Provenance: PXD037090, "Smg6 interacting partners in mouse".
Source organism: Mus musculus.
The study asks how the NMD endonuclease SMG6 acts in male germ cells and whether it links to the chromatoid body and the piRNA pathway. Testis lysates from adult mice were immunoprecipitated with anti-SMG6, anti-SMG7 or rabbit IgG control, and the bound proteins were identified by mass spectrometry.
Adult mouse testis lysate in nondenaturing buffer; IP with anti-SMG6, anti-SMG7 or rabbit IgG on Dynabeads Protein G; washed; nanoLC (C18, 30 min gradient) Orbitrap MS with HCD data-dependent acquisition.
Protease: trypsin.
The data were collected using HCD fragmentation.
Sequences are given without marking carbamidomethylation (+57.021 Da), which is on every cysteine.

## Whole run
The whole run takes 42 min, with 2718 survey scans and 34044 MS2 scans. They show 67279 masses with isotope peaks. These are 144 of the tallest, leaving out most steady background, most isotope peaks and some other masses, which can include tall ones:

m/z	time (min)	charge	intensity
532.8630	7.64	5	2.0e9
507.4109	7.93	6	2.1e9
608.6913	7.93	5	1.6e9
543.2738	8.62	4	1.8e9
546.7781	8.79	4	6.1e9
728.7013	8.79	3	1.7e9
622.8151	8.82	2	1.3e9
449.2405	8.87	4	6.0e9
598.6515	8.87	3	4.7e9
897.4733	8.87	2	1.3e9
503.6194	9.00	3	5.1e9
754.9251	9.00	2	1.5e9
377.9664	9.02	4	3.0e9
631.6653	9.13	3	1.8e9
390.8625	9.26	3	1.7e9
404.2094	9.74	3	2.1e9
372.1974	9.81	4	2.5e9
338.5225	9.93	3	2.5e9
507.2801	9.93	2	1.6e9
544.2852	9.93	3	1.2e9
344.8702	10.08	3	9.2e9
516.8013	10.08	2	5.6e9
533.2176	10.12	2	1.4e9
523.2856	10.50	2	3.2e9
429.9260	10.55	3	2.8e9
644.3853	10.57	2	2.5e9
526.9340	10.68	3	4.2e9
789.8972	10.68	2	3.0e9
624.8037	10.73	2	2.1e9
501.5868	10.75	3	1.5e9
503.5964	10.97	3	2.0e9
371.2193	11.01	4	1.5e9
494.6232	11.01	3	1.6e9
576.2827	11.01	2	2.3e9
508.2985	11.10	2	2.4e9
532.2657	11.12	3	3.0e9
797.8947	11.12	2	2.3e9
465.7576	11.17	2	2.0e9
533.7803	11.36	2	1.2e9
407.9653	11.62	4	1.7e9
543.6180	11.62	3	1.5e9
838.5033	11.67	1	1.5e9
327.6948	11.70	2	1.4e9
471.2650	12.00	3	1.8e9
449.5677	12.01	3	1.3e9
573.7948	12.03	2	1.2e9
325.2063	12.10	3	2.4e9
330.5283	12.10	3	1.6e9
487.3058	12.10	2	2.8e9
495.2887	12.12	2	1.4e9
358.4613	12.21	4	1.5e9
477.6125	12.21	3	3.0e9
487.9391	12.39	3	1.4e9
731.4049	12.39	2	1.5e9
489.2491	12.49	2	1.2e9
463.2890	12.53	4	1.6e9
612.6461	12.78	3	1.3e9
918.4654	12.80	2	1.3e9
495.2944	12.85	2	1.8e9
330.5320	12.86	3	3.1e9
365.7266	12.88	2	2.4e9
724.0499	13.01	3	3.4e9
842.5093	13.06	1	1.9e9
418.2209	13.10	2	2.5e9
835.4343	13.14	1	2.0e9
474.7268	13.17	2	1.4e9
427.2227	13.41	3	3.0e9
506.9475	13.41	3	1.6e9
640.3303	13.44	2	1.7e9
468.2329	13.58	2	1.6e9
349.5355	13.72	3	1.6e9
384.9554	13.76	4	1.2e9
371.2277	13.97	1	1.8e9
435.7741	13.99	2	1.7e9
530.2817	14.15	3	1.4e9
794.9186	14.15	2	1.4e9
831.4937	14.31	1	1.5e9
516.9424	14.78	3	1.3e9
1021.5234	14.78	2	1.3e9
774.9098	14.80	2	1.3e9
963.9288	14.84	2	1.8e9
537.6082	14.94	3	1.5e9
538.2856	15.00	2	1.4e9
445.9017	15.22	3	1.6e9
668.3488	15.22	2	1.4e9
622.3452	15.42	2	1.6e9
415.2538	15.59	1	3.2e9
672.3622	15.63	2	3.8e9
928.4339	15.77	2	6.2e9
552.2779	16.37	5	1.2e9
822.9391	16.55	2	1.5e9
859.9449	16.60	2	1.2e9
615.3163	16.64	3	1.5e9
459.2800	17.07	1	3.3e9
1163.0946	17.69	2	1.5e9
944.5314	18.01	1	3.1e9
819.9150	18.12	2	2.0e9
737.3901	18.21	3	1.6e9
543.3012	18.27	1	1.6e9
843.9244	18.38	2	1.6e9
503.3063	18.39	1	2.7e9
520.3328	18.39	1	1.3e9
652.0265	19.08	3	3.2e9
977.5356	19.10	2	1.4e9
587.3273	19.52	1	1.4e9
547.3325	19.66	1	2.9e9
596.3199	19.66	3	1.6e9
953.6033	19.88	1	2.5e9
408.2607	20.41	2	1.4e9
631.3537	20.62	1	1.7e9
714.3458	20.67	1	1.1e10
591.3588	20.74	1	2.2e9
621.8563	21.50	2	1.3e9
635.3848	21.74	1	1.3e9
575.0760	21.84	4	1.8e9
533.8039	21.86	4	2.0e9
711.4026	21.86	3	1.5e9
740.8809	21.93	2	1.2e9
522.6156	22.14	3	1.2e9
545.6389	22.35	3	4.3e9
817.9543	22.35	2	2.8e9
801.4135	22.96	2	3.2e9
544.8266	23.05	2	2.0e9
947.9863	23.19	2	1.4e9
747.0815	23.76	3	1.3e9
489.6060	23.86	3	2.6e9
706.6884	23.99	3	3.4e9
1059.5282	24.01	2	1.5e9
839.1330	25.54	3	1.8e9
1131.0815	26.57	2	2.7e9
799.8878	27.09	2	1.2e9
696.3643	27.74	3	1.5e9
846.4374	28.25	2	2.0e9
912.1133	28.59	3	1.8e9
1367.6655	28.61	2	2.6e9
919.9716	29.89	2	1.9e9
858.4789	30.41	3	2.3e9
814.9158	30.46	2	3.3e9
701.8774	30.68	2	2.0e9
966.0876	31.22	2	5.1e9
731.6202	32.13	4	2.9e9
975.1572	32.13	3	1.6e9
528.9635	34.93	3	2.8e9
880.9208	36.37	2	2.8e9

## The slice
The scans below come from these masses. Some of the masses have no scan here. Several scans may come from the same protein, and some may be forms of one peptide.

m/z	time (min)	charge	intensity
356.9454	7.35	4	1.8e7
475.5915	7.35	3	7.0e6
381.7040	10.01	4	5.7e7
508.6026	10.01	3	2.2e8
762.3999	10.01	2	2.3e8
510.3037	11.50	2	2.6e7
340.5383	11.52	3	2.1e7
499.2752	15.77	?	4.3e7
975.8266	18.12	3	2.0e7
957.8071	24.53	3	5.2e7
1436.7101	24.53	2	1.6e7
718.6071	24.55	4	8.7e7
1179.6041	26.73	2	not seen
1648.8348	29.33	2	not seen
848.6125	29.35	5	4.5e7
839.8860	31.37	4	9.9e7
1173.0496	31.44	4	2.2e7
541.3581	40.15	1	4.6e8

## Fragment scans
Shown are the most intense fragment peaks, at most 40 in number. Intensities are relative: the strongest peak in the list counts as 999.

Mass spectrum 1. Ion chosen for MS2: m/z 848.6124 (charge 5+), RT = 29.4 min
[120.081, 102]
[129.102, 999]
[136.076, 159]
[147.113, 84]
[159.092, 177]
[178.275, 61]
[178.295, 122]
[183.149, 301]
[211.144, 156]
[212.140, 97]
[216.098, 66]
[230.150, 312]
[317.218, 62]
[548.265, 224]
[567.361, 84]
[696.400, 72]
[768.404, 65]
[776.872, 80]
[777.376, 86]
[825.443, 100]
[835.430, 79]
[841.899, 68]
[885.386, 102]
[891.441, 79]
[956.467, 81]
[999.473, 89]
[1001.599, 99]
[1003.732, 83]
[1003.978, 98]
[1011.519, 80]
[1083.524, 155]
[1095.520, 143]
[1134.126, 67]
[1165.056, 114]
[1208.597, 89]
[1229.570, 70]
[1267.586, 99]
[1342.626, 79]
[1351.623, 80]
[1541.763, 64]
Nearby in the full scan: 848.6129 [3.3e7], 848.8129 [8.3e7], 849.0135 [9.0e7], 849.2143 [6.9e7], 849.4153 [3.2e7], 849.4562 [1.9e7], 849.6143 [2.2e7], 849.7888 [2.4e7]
Plausible peptides:
1. TKPIWTRNPDDITNEEYGEFYKSLTNDWEEHLAVK, 90%
From: Heat shock protein HSP 90-alpha (Hsp90aa1, P07901)
Fragment assignments:
[120.081, 102] F immonium
[129.102, 999] y(1)-H2O
[136.076, 159] Y immonium
[147.113, 84] y(1)
[159.092, 177] W immonium
[178.275, 61] ?
[178.295, 122] ?
[183.149, 301] ?
[211.144, 156] ?
[212.140, 97] b(2)-H2O
[216.098, 66] ?
[230.150, 312] b(2)
[317.218, 62] y(3)
[548.265, 224] ?
[567.361, 84] y(5)
[696.400, 72] y(6)
[768.404, 65] ?
[776.872, 80] ?
[777.376, 86] ?
[825.443, 100] y(7)
[835.430, 79] y(14)^2
[841.899, 68] ?
[885.386, 102] ?
[891.441, 79] b(15)^2
[956.467, 81] ?
[999.473, 89] ?
[1001.599, 99] ?
[1003.732, 83] ?
[1003.978, 98] ?
[1011.519, 80] y(8)
[1083.524, 155] y(18)^2
[1095.520, 143] ?
[1134.126, 67] ?
[1165.056, 114] y(19)^2
[1208.597, 89] ?
[1229.570, 70] y(20)^2
[1267.586, 99] ?
[1342.626, 79] y(22)-NH3^2
[1351.623, 80] ?
[1541.763, 64] y(13)

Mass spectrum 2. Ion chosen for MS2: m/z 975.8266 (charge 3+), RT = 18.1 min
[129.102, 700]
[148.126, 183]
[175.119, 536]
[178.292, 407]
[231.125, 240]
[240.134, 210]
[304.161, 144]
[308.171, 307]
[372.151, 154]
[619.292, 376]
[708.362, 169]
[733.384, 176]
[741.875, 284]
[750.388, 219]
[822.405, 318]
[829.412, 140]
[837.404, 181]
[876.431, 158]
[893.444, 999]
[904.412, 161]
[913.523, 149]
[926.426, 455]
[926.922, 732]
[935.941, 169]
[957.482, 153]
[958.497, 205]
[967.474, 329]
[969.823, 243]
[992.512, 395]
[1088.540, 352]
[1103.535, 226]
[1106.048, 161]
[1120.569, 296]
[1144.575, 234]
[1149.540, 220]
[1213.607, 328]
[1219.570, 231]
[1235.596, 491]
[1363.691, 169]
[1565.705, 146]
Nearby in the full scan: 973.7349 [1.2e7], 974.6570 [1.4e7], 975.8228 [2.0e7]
Plausible peptides:
1. ENQKHIYFITGETKDQVANSAFVER via the M+1 peak, 99%
From: Heat shock protein HSP 90-alpha (Hsp90aa1, P07901)
Fragment assignments:
[129.102, 700] ?
[148.126, 183] ?
[175.119, 536] y(1)
[178.292, 407] ?
[231.125, 240] ?
[240.134, 210] ?
[304.161, 144] y(2)
[308.171, 307] ?
[372.151, 154] b(3)
[619.292, 376] b(5)-H2O
[708.362, 169] y(6)
[733.384, 176] ?
[741.875, 284] ?
[750.388, 219] b(6)
[822.405, 318] y(7)
[829.412, 140] ?
[837.404, 181] ?
[876.431, 158] y(16)^2
[893.444, 999] y(8)
[904.412, 161] ?
[913.523, 149] ?
[926.426, 455] ?
[926.922, 732] ?
[935.941, 169] ?
[957.482, 153] ?
[958.497, 205] ?
[967.474, 329] ?
[969.823, 243] ?
[992.512, 395] y(9)
[1088.540, 352] ?
[1103.535, 226] y(10)-NH3
[1106.048, 161] ?
[1120.569, 296] y(10)
[1144.575, 234] y(20)^2
[1149.540, 220] ?
[1213.607, 328] ?
[1219.570, 231] ?
[1235.596, 491] y(11)
[1363.691, 169] y(12)
[1565.705, 146] ?

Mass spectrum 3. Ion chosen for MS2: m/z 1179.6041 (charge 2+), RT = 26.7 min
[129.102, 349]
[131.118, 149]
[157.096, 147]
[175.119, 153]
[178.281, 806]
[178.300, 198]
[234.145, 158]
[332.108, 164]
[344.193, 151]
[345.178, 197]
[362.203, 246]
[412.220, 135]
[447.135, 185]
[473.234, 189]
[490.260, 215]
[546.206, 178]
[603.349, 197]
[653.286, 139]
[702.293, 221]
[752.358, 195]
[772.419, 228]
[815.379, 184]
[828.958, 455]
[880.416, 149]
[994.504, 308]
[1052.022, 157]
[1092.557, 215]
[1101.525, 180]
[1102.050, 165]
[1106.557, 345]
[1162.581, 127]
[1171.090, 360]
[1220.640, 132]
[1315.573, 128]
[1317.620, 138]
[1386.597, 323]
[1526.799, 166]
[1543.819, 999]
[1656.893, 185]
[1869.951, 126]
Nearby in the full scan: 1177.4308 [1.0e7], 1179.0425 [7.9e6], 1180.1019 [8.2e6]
Plausible peptides:
1. GVVDSEDLPLNISREMLQQSK, 99%
From: Heat shock protein HSP 90-alpha (Hsp90aa1, P07901) (or a close relative)
Fragment assignments:
[129.102, 349] a(2)
[131.118, 149] ?
[157.096, 147] b(2)
[175.119, 153] ?
[178.281, 806] ?
[178.300, 198] ?
[234.145, 158] y(2)
[332.108, 164] int. DSE
[344.193, 151] y(3)-H2O
[345.178, 197] y(3)-NH3
[362.203, 246] y(3)
[412.220, 135] ?
[447.135, 185] int. DSED
[473.234, 189] y(4)-NH3
[490.260, 215] y(4)
[546.206, 178] ?
[603.349, 197] y(5)
[653.286, 139] ?
[702.293, 221] b(7)
[752.358, 195] ?
[772.419, 228] y(13)^2
[815.379, 184] b(8)
[828.958, 455] y(14)^2
[880.416, 149] ?
[994.504, 308] y(17)^2
[1052.022, 157] y(18)^2
[1092.557, 215] y(19)-H2O^2
[1101.525, 180] ?
[1102.050, 165] ?
[1106.557, 345] y(9)
[1162.581, 127] ?
[1171.090, 360] parent-NH3^2
[1220.640, 132] ?
[1315.573, 128] ?
[1317.620, 138] ?
[1386.597, 323] ?
[1526.799, 166] y(13)-NH3
[1543.819, 999] y(13)
[1656.893, 185] y(14)
[1869.951, 126] ?

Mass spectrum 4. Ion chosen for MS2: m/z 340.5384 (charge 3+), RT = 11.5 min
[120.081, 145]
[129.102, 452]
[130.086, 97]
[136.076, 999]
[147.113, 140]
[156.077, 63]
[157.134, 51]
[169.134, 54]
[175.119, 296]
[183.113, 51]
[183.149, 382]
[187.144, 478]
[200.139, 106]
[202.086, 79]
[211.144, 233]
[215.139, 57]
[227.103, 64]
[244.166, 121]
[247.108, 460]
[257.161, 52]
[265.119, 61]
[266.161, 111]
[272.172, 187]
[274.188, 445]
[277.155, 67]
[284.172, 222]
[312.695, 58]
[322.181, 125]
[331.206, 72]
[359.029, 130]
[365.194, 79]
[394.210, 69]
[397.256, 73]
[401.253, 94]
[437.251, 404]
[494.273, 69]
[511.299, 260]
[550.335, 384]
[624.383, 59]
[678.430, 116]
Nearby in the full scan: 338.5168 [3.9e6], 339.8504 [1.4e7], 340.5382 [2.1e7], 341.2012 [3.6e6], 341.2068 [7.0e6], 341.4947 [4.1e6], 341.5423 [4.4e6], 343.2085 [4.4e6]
Plausible peptides:
1. NNIKLYVR, 99%
From: Heat shock protein HSP 90-alpha (Hsp90aa1, P07901) (or a close relative)
Fragment assignments:
[120.081, 145] ?
[129.102, 452] ?
[130.086, 97] ?
[136.076, 999] Y immonium
[147.113, 140] ?
[156.077, 63] ?
[157.134, 51] ?
[169.134, 54] ?
[175.119, 296] y(1)
[183.113, 51] ?
[183.149, 382] ?
[187.144, 478] ?
[200.139, 106] ?
[202.086, 79] ?
[211.144, 233] ?
[215.139, 57] ?
[227.103, 64] ?
[244.166, 121] ?
[247.108, 460] ?
[257.161, 52] y(2)-NH3
[265.119, 61] ?
[266.161, 111] ?
[272.172, 187] ?
[274.188, 445] y(2)
[277.155, 67] ?
[284.172, 222] ?
[312.695, 58] ?
[322.181, 125] ?
[331.206, 72] y(5)-NH3^2
[359.029, 130] ?
[365.194, 79] ?
[394.210, 69] ?
[397.256, 73] ?
[401.253, 94] ?
[437.251, 404] y(3)
[494.273, 69] ?
[511.299, 260] ?
[550.335, 384] y(4)
[624.383, 59] ?
[678.430, 116] y(5)

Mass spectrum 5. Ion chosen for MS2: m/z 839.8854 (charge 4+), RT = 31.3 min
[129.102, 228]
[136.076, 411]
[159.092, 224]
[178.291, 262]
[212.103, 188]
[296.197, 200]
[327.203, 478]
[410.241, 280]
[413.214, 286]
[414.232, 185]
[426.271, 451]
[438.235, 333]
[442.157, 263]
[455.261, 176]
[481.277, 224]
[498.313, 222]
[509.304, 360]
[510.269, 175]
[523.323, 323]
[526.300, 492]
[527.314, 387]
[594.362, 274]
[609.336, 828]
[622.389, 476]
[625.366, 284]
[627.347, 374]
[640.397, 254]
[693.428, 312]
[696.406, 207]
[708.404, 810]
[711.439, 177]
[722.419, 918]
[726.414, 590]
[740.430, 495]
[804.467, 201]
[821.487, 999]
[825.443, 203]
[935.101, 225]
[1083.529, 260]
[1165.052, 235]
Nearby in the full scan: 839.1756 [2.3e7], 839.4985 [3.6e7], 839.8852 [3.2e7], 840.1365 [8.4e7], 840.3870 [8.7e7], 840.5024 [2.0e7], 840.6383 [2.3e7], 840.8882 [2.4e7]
Against scan 1, this peptide measures about 882.51 Da lighter. Shared peaks include scan 1's y(6), y(7), y(18)^2 and y(19)^2.
Plausible peptides:
1. NPDDITNEEYGEFYKSLTNDWEEHLAVK, 60%
From: Heat shock protein HSP 90-alpha (Hsp90aa1, P07901), if the peptide is right
Fragment assignments:
[129.102, 228] y(1)-H2O
[136.076, 411] Y immonium
[159.092, 224] W immonium
[178.291, 262] ?
[212.103, 188] b(2)
[296.197, 200] ?
[327.203, 478] ?
[410.241, 280] ?
[413.214, 286] ?
[414.232, 185] ?
[426.271, 451] ?
[438.235, 333] ?
[442.157, 263] b(4)
[455.261, 176] ?
[481.277, 224] ?
[498.313, 222] ?
[509.304, 360] ?
[510.269, 175] ?
[523.323, 323] ?
[526.300, 492] ?
[527.314, 387] ?
[594.362, 274] ?
[609.336, 828] ?
[622.389, 476] ?
[625.366, 284] ?
[627.347, 374] ?
[640.397, 254] ?
[693.428, 312] ?
[696.406, 207] y(6)
[708.404, 810] ?
[711.439, 177] ?
[722.419, 918] ?
[726.414, 590] ?
[740.430, 495] ?
[804.467, 201] ?
[821.487, 999] ?
[825.443, 203] y(7)
[935.101, 225] ?
[1083.529, 260] y(18)^2
[1165.052, 235] y(19)^2

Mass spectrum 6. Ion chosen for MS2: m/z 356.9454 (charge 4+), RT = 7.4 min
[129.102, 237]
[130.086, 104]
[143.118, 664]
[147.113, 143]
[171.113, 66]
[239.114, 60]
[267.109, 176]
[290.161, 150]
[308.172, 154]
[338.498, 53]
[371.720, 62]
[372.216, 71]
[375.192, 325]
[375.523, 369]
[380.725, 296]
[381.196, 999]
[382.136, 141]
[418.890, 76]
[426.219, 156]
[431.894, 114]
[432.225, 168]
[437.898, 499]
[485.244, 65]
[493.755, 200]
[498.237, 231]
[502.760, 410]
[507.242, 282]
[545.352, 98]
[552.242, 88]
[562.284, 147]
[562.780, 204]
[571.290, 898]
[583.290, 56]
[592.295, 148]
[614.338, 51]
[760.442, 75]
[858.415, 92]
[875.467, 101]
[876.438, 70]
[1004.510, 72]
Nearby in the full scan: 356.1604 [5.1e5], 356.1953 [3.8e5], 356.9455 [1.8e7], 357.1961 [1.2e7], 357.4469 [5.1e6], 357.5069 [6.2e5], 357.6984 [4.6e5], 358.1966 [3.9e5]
Plausible peptides:
1. LGIHEDSQNRKK, 99%
From: Heat shock protein HSP 90-alpha (Hsp90aa1, P07901)
Fragment assignments:
[129.102, 237] y(1)-H2O
[130.086, 104] y(1)-NH3
[143.118, 664] a(2)
[147.113, 143] y(1)
[171.113, 66] b(2)
[239.114, 60] int. HE-CO
[267.109, 176] int. HE
[290.161, 150] ?
[308.172, 154] int. GIH
[338.498, 53] ?
[371.720, 62] y(6)-H2O^2
[372.216, 71] y(6)-NH3^2
[375.192, 325] ?
[375.523, 369] ?
[380.725, 296] y(6)^2
[381.196, 999] y(9)^3
[382.136, 141] int. HED
[418.890, 76] y(10)^3
[426.219, 156] ?
[431.894, 114] ?
[432.225, 168] ?
[437.898, 499] y(11)^3
[485.244, 65] ?
[493.755, 200] y(8)-H2O^2
[498.237, 231] ?
[502.760, 410] y(8)^2
[507.242, 282] ?
[545.352, 98] y(4)
[552.242, 88] ?
[562.284, 147] y(9)-H2O^2
[562.780, 204] y(9)-NH3^2
[571.290, 898] y(9)^2
[583.290, 56] ?
[592.295, 148] ?
[614.338, 51] ?
[760.442, 75] y(6)
[858.415, 92] ?
[875.467, 101] y(7)
[876.438, 70] ?
[1004.510, 72] y(8)

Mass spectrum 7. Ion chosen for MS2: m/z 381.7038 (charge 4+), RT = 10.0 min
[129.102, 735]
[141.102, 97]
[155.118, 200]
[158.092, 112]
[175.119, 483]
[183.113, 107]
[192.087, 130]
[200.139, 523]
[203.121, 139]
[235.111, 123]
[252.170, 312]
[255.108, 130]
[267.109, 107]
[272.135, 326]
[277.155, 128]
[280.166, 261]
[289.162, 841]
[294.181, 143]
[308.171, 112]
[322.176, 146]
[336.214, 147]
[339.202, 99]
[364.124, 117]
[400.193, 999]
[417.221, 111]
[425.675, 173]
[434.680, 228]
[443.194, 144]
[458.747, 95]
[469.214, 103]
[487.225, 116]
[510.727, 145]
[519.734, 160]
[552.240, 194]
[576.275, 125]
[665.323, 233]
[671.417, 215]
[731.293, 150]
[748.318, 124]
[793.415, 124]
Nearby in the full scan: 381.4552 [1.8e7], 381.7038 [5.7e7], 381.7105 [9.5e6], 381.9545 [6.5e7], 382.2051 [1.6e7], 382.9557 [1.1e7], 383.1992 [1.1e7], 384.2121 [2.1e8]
Plausible peptides:
1. NIKLGIHEDSQNR, 90%
From: Heat shock protein HSP 90-alpha (Hsp90aa1, P07901)
Fragment assignments:
[129.102, 735] ?
[141.102, 97] ?
[155.118, 200] ?
[158.092, 112] y(1)-NH3
[175.119, 483] y(1)
[183.113, 107] ?
[192.087, 130] ?
[200.139, 523] a(2)
[203.121, 139] ?
[235.111, 123] ?
[252.170, 312] ?
[255.108, 130] ?
[267.109, 107] int. HE
[272.135, 326] y(2)-NH3
[277.155, 128] ?
[280.166, 261] ?
[289.162, 841] y(2)
[294.181, 143] ?
[308.171, 112] int. GIH
[322.176, 146] ?
[336.214, 147] ?
[339.202, 99] b(3)-NH3
[364.124, 117] ?
[400.193, 999] y(3)-NH3
[417.221, 111] y(3)
[425.675, 173] ?
[434.680, 228] y(7)-NH3^2
[443.194, 144] y(7)^2
[458.747, 95] ?
[469.214, 103] ?
[487.225, 116] y(4)-NH3
[510.727, 145] ?
[519.734, 160] y(9)-NH3^2
[552.240, 194] ?
[576.275, 125] y(10)-NH3^2
[665.323, 233] ?
[671.417, 215] ?
[731.293, 150] y(6)-NH3
[748.318, 124] y(6)
[793.415, 124] ?

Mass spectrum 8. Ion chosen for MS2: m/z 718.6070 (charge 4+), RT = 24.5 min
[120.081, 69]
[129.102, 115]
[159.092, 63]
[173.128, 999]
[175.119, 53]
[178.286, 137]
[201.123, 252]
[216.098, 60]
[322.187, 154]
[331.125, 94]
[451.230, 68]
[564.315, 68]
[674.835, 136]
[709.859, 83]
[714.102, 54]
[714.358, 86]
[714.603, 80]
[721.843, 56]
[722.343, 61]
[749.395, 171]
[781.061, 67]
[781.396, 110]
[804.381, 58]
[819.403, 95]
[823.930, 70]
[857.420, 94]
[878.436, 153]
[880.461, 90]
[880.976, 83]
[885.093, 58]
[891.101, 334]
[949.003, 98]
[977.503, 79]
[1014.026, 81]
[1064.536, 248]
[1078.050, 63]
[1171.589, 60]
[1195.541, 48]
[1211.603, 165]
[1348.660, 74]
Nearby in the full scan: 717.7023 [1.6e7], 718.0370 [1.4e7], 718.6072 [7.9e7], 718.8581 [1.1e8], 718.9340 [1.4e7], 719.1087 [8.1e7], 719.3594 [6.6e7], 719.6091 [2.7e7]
Plausible peptides:
1. SLTNDWEEHLAVKHFSVEGQLEFR, 99%
From: Heat shock protein HSP 90-alpha (Hsp90aa1, P07901)
Fragment assignments:
[120.081, 69] F immonium
[129.102, 115] ?
[159.092, 63] W immonium
[173.128, 999] a(2)
[175.119, 53] y(1)
[178.286, 137] ?
[201.123, 252] b(2)
[216.098, 60] int. TN
[322.187, 154] y(2)
[331.125, 94] int. TND
[451.230, 68] y(3)
[564.315, 68] y(4)
[674.835, 136] y(11)^2
[709.859, 83] ?
[714.102, 54] parent-H2O^4
[714.358, 86] parent-H2O^4 iso1
[714.603, 80] parent-H2O^4 iso2
[721.843, 56] ?
[722.343, 61] ?
[749.395, 171] y(6)
[781.061, 67] y(19)^3
[781.396, 110] y(19)^3 iso1
[804.381, 58] ?
[819.403, 95] y(20)^3
[823.930, 70] y(14)^2
[857.420, 94] y(21)^3
[878.436, 153] y(7)
[880.461, 90] ?
[880.976, 83] ?
[885.093, 58] ?
[891.101, 334] y(22)^3
[949.003, 98] y(16)^2
[977.503, 79] y(8)
[1014.026, 81] ?
[1064.536, 248] y(9)
[1078.050, 63] y(18)^2
[1171.589, 60] ?
[1195.541, 48] ?
[1211.603, 165] y(10)
[1348.660, 74] y(11)

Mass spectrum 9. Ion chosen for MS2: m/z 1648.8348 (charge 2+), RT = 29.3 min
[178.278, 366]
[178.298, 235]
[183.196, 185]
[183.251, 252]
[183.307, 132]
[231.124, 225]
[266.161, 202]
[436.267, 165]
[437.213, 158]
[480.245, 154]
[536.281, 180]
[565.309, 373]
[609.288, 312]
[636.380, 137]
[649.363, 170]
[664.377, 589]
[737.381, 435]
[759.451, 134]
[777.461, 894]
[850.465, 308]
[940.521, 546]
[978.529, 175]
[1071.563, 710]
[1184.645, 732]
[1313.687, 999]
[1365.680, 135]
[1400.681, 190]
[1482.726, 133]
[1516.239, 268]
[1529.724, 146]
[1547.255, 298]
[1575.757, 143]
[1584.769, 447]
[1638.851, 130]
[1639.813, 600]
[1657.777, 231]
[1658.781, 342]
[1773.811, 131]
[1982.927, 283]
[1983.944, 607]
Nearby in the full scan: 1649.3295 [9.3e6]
Plausible peptides:
1. KHGLEVIYMIEPIDEYCVQ[+0.9840]QLKEFEGK, 80%
2. KHGLEVIYMIEPIDEYCVQQ[+0.9840]LKEFEGK, 10%
From: Heat shock protein HSP 90-alpha (Hsp90aa1, P07901)
Fragment assignments, taking the likeliest candidate:
[178.278, 366] ?
[178.298, 235] ?
[183.196, 185] ?
[183.251, 252] ?
[183.307, 132] ?
[231.124, 225] ?
[266.161, 202] b(2)
[436.267, 165] b(4)
[437.213, 158] int. HGLE
[480.245, 154] y(4)
[536.281, 180] ?
[565.309, 373] b(5)
[609.288, 312] y(5)
[636.380, 137] a(6)
[649.363, 170] ?
[664.377, 589] b(6)
[737.381, 435] y(6)
[759.451, 134] b(7)-H2O
[777.461, 894] b(7)
[850.465, 308] y(7)
[940.521, 546] b(8)
[978.529, 175] y(8)
[1071.563, 710] b(9)
[1184.645, 732] b(10)
[1313.687, 999] b(11)
[1365.680, 135] ?
[1400.681, 190] b(23)-NH3^2
[1482.726, 133] b(24)^2
[1516.239, 268] y(25)^2
[1529.724, 146] y(12)
[1547.255, 298] b(25)^2
[1575.757, 143] b(26)^2
[1584.769, 447] y(26)^2
[1638.851, 130] b(14)
[1639.813, 600] parent-H2O^2
[1657.777, 231] ?
[1658.781, 342] y(13)
[1773.811, 131] y(14)
[1982.927, 283] ?
[1983.944, 607] y(16)

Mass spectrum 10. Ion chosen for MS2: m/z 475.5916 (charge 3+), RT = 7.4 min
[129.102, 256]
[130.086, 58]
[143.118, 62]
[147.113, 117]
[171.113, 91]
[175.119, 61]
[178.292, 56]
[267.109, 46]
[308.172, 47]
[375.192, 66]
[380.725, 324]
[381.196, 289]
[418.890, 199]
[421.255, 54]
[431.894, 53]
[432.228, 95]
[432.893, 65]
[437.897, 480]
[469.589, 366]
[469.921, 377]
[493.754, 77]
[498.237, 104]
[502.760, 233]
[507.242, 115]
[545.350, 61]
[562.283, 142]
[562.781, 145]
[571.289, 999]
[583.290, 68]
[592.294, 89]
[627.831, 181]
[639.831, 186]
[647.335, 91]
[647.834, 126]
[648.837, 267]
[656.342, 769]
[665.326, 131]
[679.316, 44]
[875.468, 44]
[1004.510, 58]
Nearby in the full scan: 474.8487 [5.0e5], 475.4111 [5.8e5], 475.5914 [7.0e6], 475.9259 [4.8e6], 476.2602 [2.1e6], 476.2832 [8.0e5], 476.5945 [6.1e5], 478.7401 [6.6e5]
Same neutral mass as scan 6, at another charge and at about the same time. Shared peaks include that scan's y(6)^2, y(7), y(8), y(8)^2, y(9)^2, y(9)^3, y(10)^3 and y(11)^3.
Plausible peptides:
1. LGIHEDSQNRKK, 99%
From: Heat shock protein HSP 90-alpha (Hsp90aa1, P07901)
Fragment assignments:
[129.102, 256] y(1)-H2O
[130.086, 58] y(1)-NH3
[143.118, 62] a(2)
[147.113, 117] y(1)
[171.113, 91] b(2)
[175.119, 61] ?
[178.292, 56] ?
[267.109, 46] int. HE
[308.172, 47] int. GIH
[375.192, 66] ?
[380.725, 324] y(6)^2
[381.196, 289] y(9)^3
[418.890, 199] y(10)^3
[421.255, 54] b(4)
[431.894, 53] ?
[432.228, 95] ?
[432.893, 65] ?
[437.897, 480] y(11)^3
[469.589, 366] parent-H2O^3
[469.921, 377] parent-NH3^3
[493.754, 77] y(8)-H2O^2
[498.237, 104] ?
[502.760, 233] y(8)^2
[507.242, 115] ?
[545.350, 61] y(4)
[562.283, 142] y(9)-H2O^2
[562.781, 145] y(9)-NH3^2
[571.289, 999] y(9)^2
[583.290, 68] ?
[592.294, 89] ?
[627.831, 181] y(10)^2
[639.831, 186] b(11)^2
[647.335, 91] y(11)-H2O^2
[647.834, 126] y(11)-NH3^2
[648.837, 267] ?
[656.342, 769] y(11)^2
[665.326, 131] b(6)
[679.316, 44] ?
[875.468, 44] y(7)
[1004.510, 58] y(8)

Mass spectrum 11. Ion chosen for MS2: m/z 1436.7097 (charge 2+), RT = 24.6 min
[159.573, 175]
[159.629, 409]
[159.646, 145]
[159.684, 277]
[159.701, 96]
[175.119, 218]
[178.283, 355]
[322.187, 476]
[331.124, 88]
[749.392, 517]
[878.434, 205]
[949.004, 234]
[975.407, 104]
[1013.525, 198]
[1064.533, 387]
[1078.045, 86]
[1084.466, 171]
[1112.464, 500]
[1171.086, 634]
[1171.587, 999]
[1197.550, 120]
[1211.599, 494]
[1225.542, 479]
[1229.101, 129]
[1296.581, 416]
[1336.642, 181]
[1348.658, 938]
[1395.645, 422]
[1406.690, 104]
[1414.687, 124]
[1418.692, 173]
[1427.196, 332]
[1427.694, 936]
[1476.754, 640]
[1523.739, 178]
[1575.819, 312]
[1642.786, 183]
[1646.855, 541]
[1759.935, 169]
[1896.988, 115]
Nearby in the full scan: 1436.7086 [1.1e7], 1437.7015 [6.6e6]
Plausible peptides:
1. SLTNDWEEHLAVKHFSVEGQLEFR via the M+1 peak, 99%
From: Heat shock protein HSP 90-alpha (Hsp90aa1, P07901)
Fragment assignments:
[159.573, 175] ?
[159.629, 409] ?
[159.646, 145] ?
[159.684, 277] ?
[159.701, 96] ?
[175.119, 218] y(1)
[178.283, 355] ?
[322.187, 476] y(2)
[331.124, 88] int. TND
[749.392, 517] y(6)
[878.434, 205] y(7)
[949.004, 234] y(16)^2
[975.407, 104] b(8)
[1013.525, 198] y(17)^2
[1064.533, 387] y(9)
[1078.045, 86] y(18)^2
[1084.466, 171] a(9)
[1112.464, 500] b(9)
[1171.086, 634] y(19)^2
[1171.587, 999] y(19)^2 iso1
[1197.550, 120] a(10)
[1211.599, 494] y(10)
[1225.542, 479] b(10)
[1229.101, 129] ?
[1296.581, 416] b(11)
[1336.642, 181] ?
[1348.658, 938] y(11)
[1395.645, 422] b(12)
[1406.690, 104] ?
[1414.687, 124] ?
[1418.692, 173] ?
[1427.196, 332] parent-H2O^2
[1427.694, 936] parent-NH3^2
[1476.754, 640] y(12)
[1523.739, 178] b(13)
[1575.819, 312] y(13)
[1642.786, 183] b(14)-H2O
[1646.855, 541] y(14)
[1759.935, 169] y(15)
[1896.988, 115] y(16)

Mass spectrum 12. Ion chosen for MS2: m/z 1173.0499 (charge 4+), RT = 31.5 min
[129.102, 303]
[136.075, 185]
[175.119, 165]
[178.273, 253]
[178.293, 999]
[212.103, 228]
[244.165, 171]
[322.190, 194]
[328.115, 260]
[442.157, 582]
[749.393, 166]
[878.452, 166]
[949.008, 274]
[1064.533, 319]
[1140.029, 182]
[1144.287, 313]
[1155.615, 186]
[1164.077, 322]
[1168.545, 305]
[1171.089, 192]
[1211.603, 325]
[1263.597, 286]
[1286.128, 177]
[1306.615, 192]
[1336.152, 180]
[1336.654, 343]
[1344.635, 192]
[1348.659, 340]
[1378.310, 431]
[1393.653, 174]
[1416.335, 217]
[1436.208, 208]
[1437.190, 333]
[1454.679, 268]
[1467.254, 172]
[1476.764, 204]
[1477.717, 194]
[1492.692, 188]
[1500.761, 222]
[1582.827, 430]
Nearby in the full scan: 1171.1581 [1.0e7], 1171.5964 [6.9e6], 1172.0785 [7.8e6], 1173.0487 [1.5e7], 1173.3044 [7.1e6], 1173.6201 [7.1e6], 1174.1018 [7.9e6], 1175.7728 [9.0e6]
Plausible peptides:
1. NPDDITNEEYGEFYKSLTNDWEEHLAVKHFSVEGQLEFR via the M+3 peak, 85%
From: Heat shock protein HSP 90-alpha (Hsp90aa1, P07901)
Fragment assignments:
[129.102, 303] ?
[136.075, 185] Y immonium
[175.119, 165] y(1)
[178.273, 253] ?
[178.293, 999] ?
[212.103, 228] b(2)
[244.165, 171] ?
[322.190, 194] y(2)
[328.115, 260] int. PDD
[442.157, 582] b(4)
[749.393, 166] y(6)
[878.452, 166] ?
[949.008, 274] y(16)^2
[1064.533, 319] y(9)
[1140.029, 182] ?
[1144.287, 313] ?
[1155.615, 186] ?
[1164.077, 322] ?
[1168.545, 305] ?
[1171.089, 192] y(19)^2
[1211.603, 325] y(10)
[1263.597, 286] ?
[1286.128, 177] ?
[1306.615, 192] ?
[1336.152, 180] y(22)^2
[1336.654, 343] y(22)^2 iso1
[1344.635, 192] ?
[1348.659, 340] y(11)
[1378.310, 431] ?
[1393.653, 174] ?
[1416.335, 217] ?
[1436.208, 208] y(24)^2
[1437.190, 333] ?
[1454.679, 268] ?
[1467.254, 172] ?
[1476.764, 204] y(12)
[1477.717, 194] ?
[1492.692, 188] ?
[1500.761, 222] ?
[1582.827, 430] ?

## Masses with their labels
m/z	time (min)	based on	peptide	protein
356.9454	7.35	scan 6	LGIHEDSQNRKK	Hsp90aa1
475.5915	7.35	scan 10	LGIHEDSQNRKK	Hsp90aa1
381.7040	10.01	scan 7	NIKLGIHEDSQNR	Hsp90aa1
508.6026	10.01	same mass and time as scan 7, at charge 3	NIKLGIHEDSQNR	Hsp90aa1
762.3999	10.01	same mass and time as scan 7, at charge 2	NIKLGIHEDSQNR	Hsp90aa1
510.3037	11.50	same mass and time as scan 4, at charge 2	NNIKLYVR	Hsp90aa1 (or a close relative)
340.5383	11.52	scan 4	NNIKLYVR	Hsp90aa1 (or a close relative)
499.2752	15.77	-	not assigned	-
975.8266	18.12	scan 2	ENQKHIYFITGETKDQVANSAFVER via the M+1 peak	Hsp90aa1
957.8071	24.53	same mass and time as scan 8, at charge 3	SLTNDWEEHLAVKHFSVEGQLEFR	Hsp90aa1
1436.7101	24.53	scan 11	SLTNDWEEHLAVKHFSVEGQLEFR via the M+1 peak	Hsp90aa1
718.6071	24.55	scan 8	SLTNDWEEHLAVKHFSVEGQLEFR	Hsp90aa1
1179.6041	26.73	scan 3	GVVDSEDLPLNISREMLQQSK	Hsp90aa1 (or a close relative)
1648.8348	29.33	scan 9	KHGLEVIYMIEPIDEYCVQ[+0.9840]QLKEFEGK (uncertain)	Hsp90aa1
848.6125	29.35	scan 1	TKPIWTRNPDDITNEEYGEFYKSLTNDWEEHLAVK	Hsp90aa1
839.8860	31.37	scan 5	NPDDITNEEYGEFYKSLTNDWEEHLAVK (uncertain)	Hsp90aa1, if the peptide is right
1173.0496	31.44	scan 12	NPDDITNEEYGEFYKSLTNDWEEHLAVKHFSVEGQLEFR via the M+3 peak	Hsp90aa1
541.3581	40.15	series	probably an ethoxylated polymer, in a series with steps of C2H4O	-

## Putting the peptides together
- Scans 1, 2, 3, 4, 6, 7, 8, 9, 10, 11 and 12: 9 peptides of Heat shock protein HSP 90-alpha (Hsp90aa1, P07901). These scans cover residues 294-339, 360-367, 388-408, 445-459, 487-511 and 514-540 of its 733 residues. 2 of the peptides could also come from a close relative. Scan 5 may belong here too.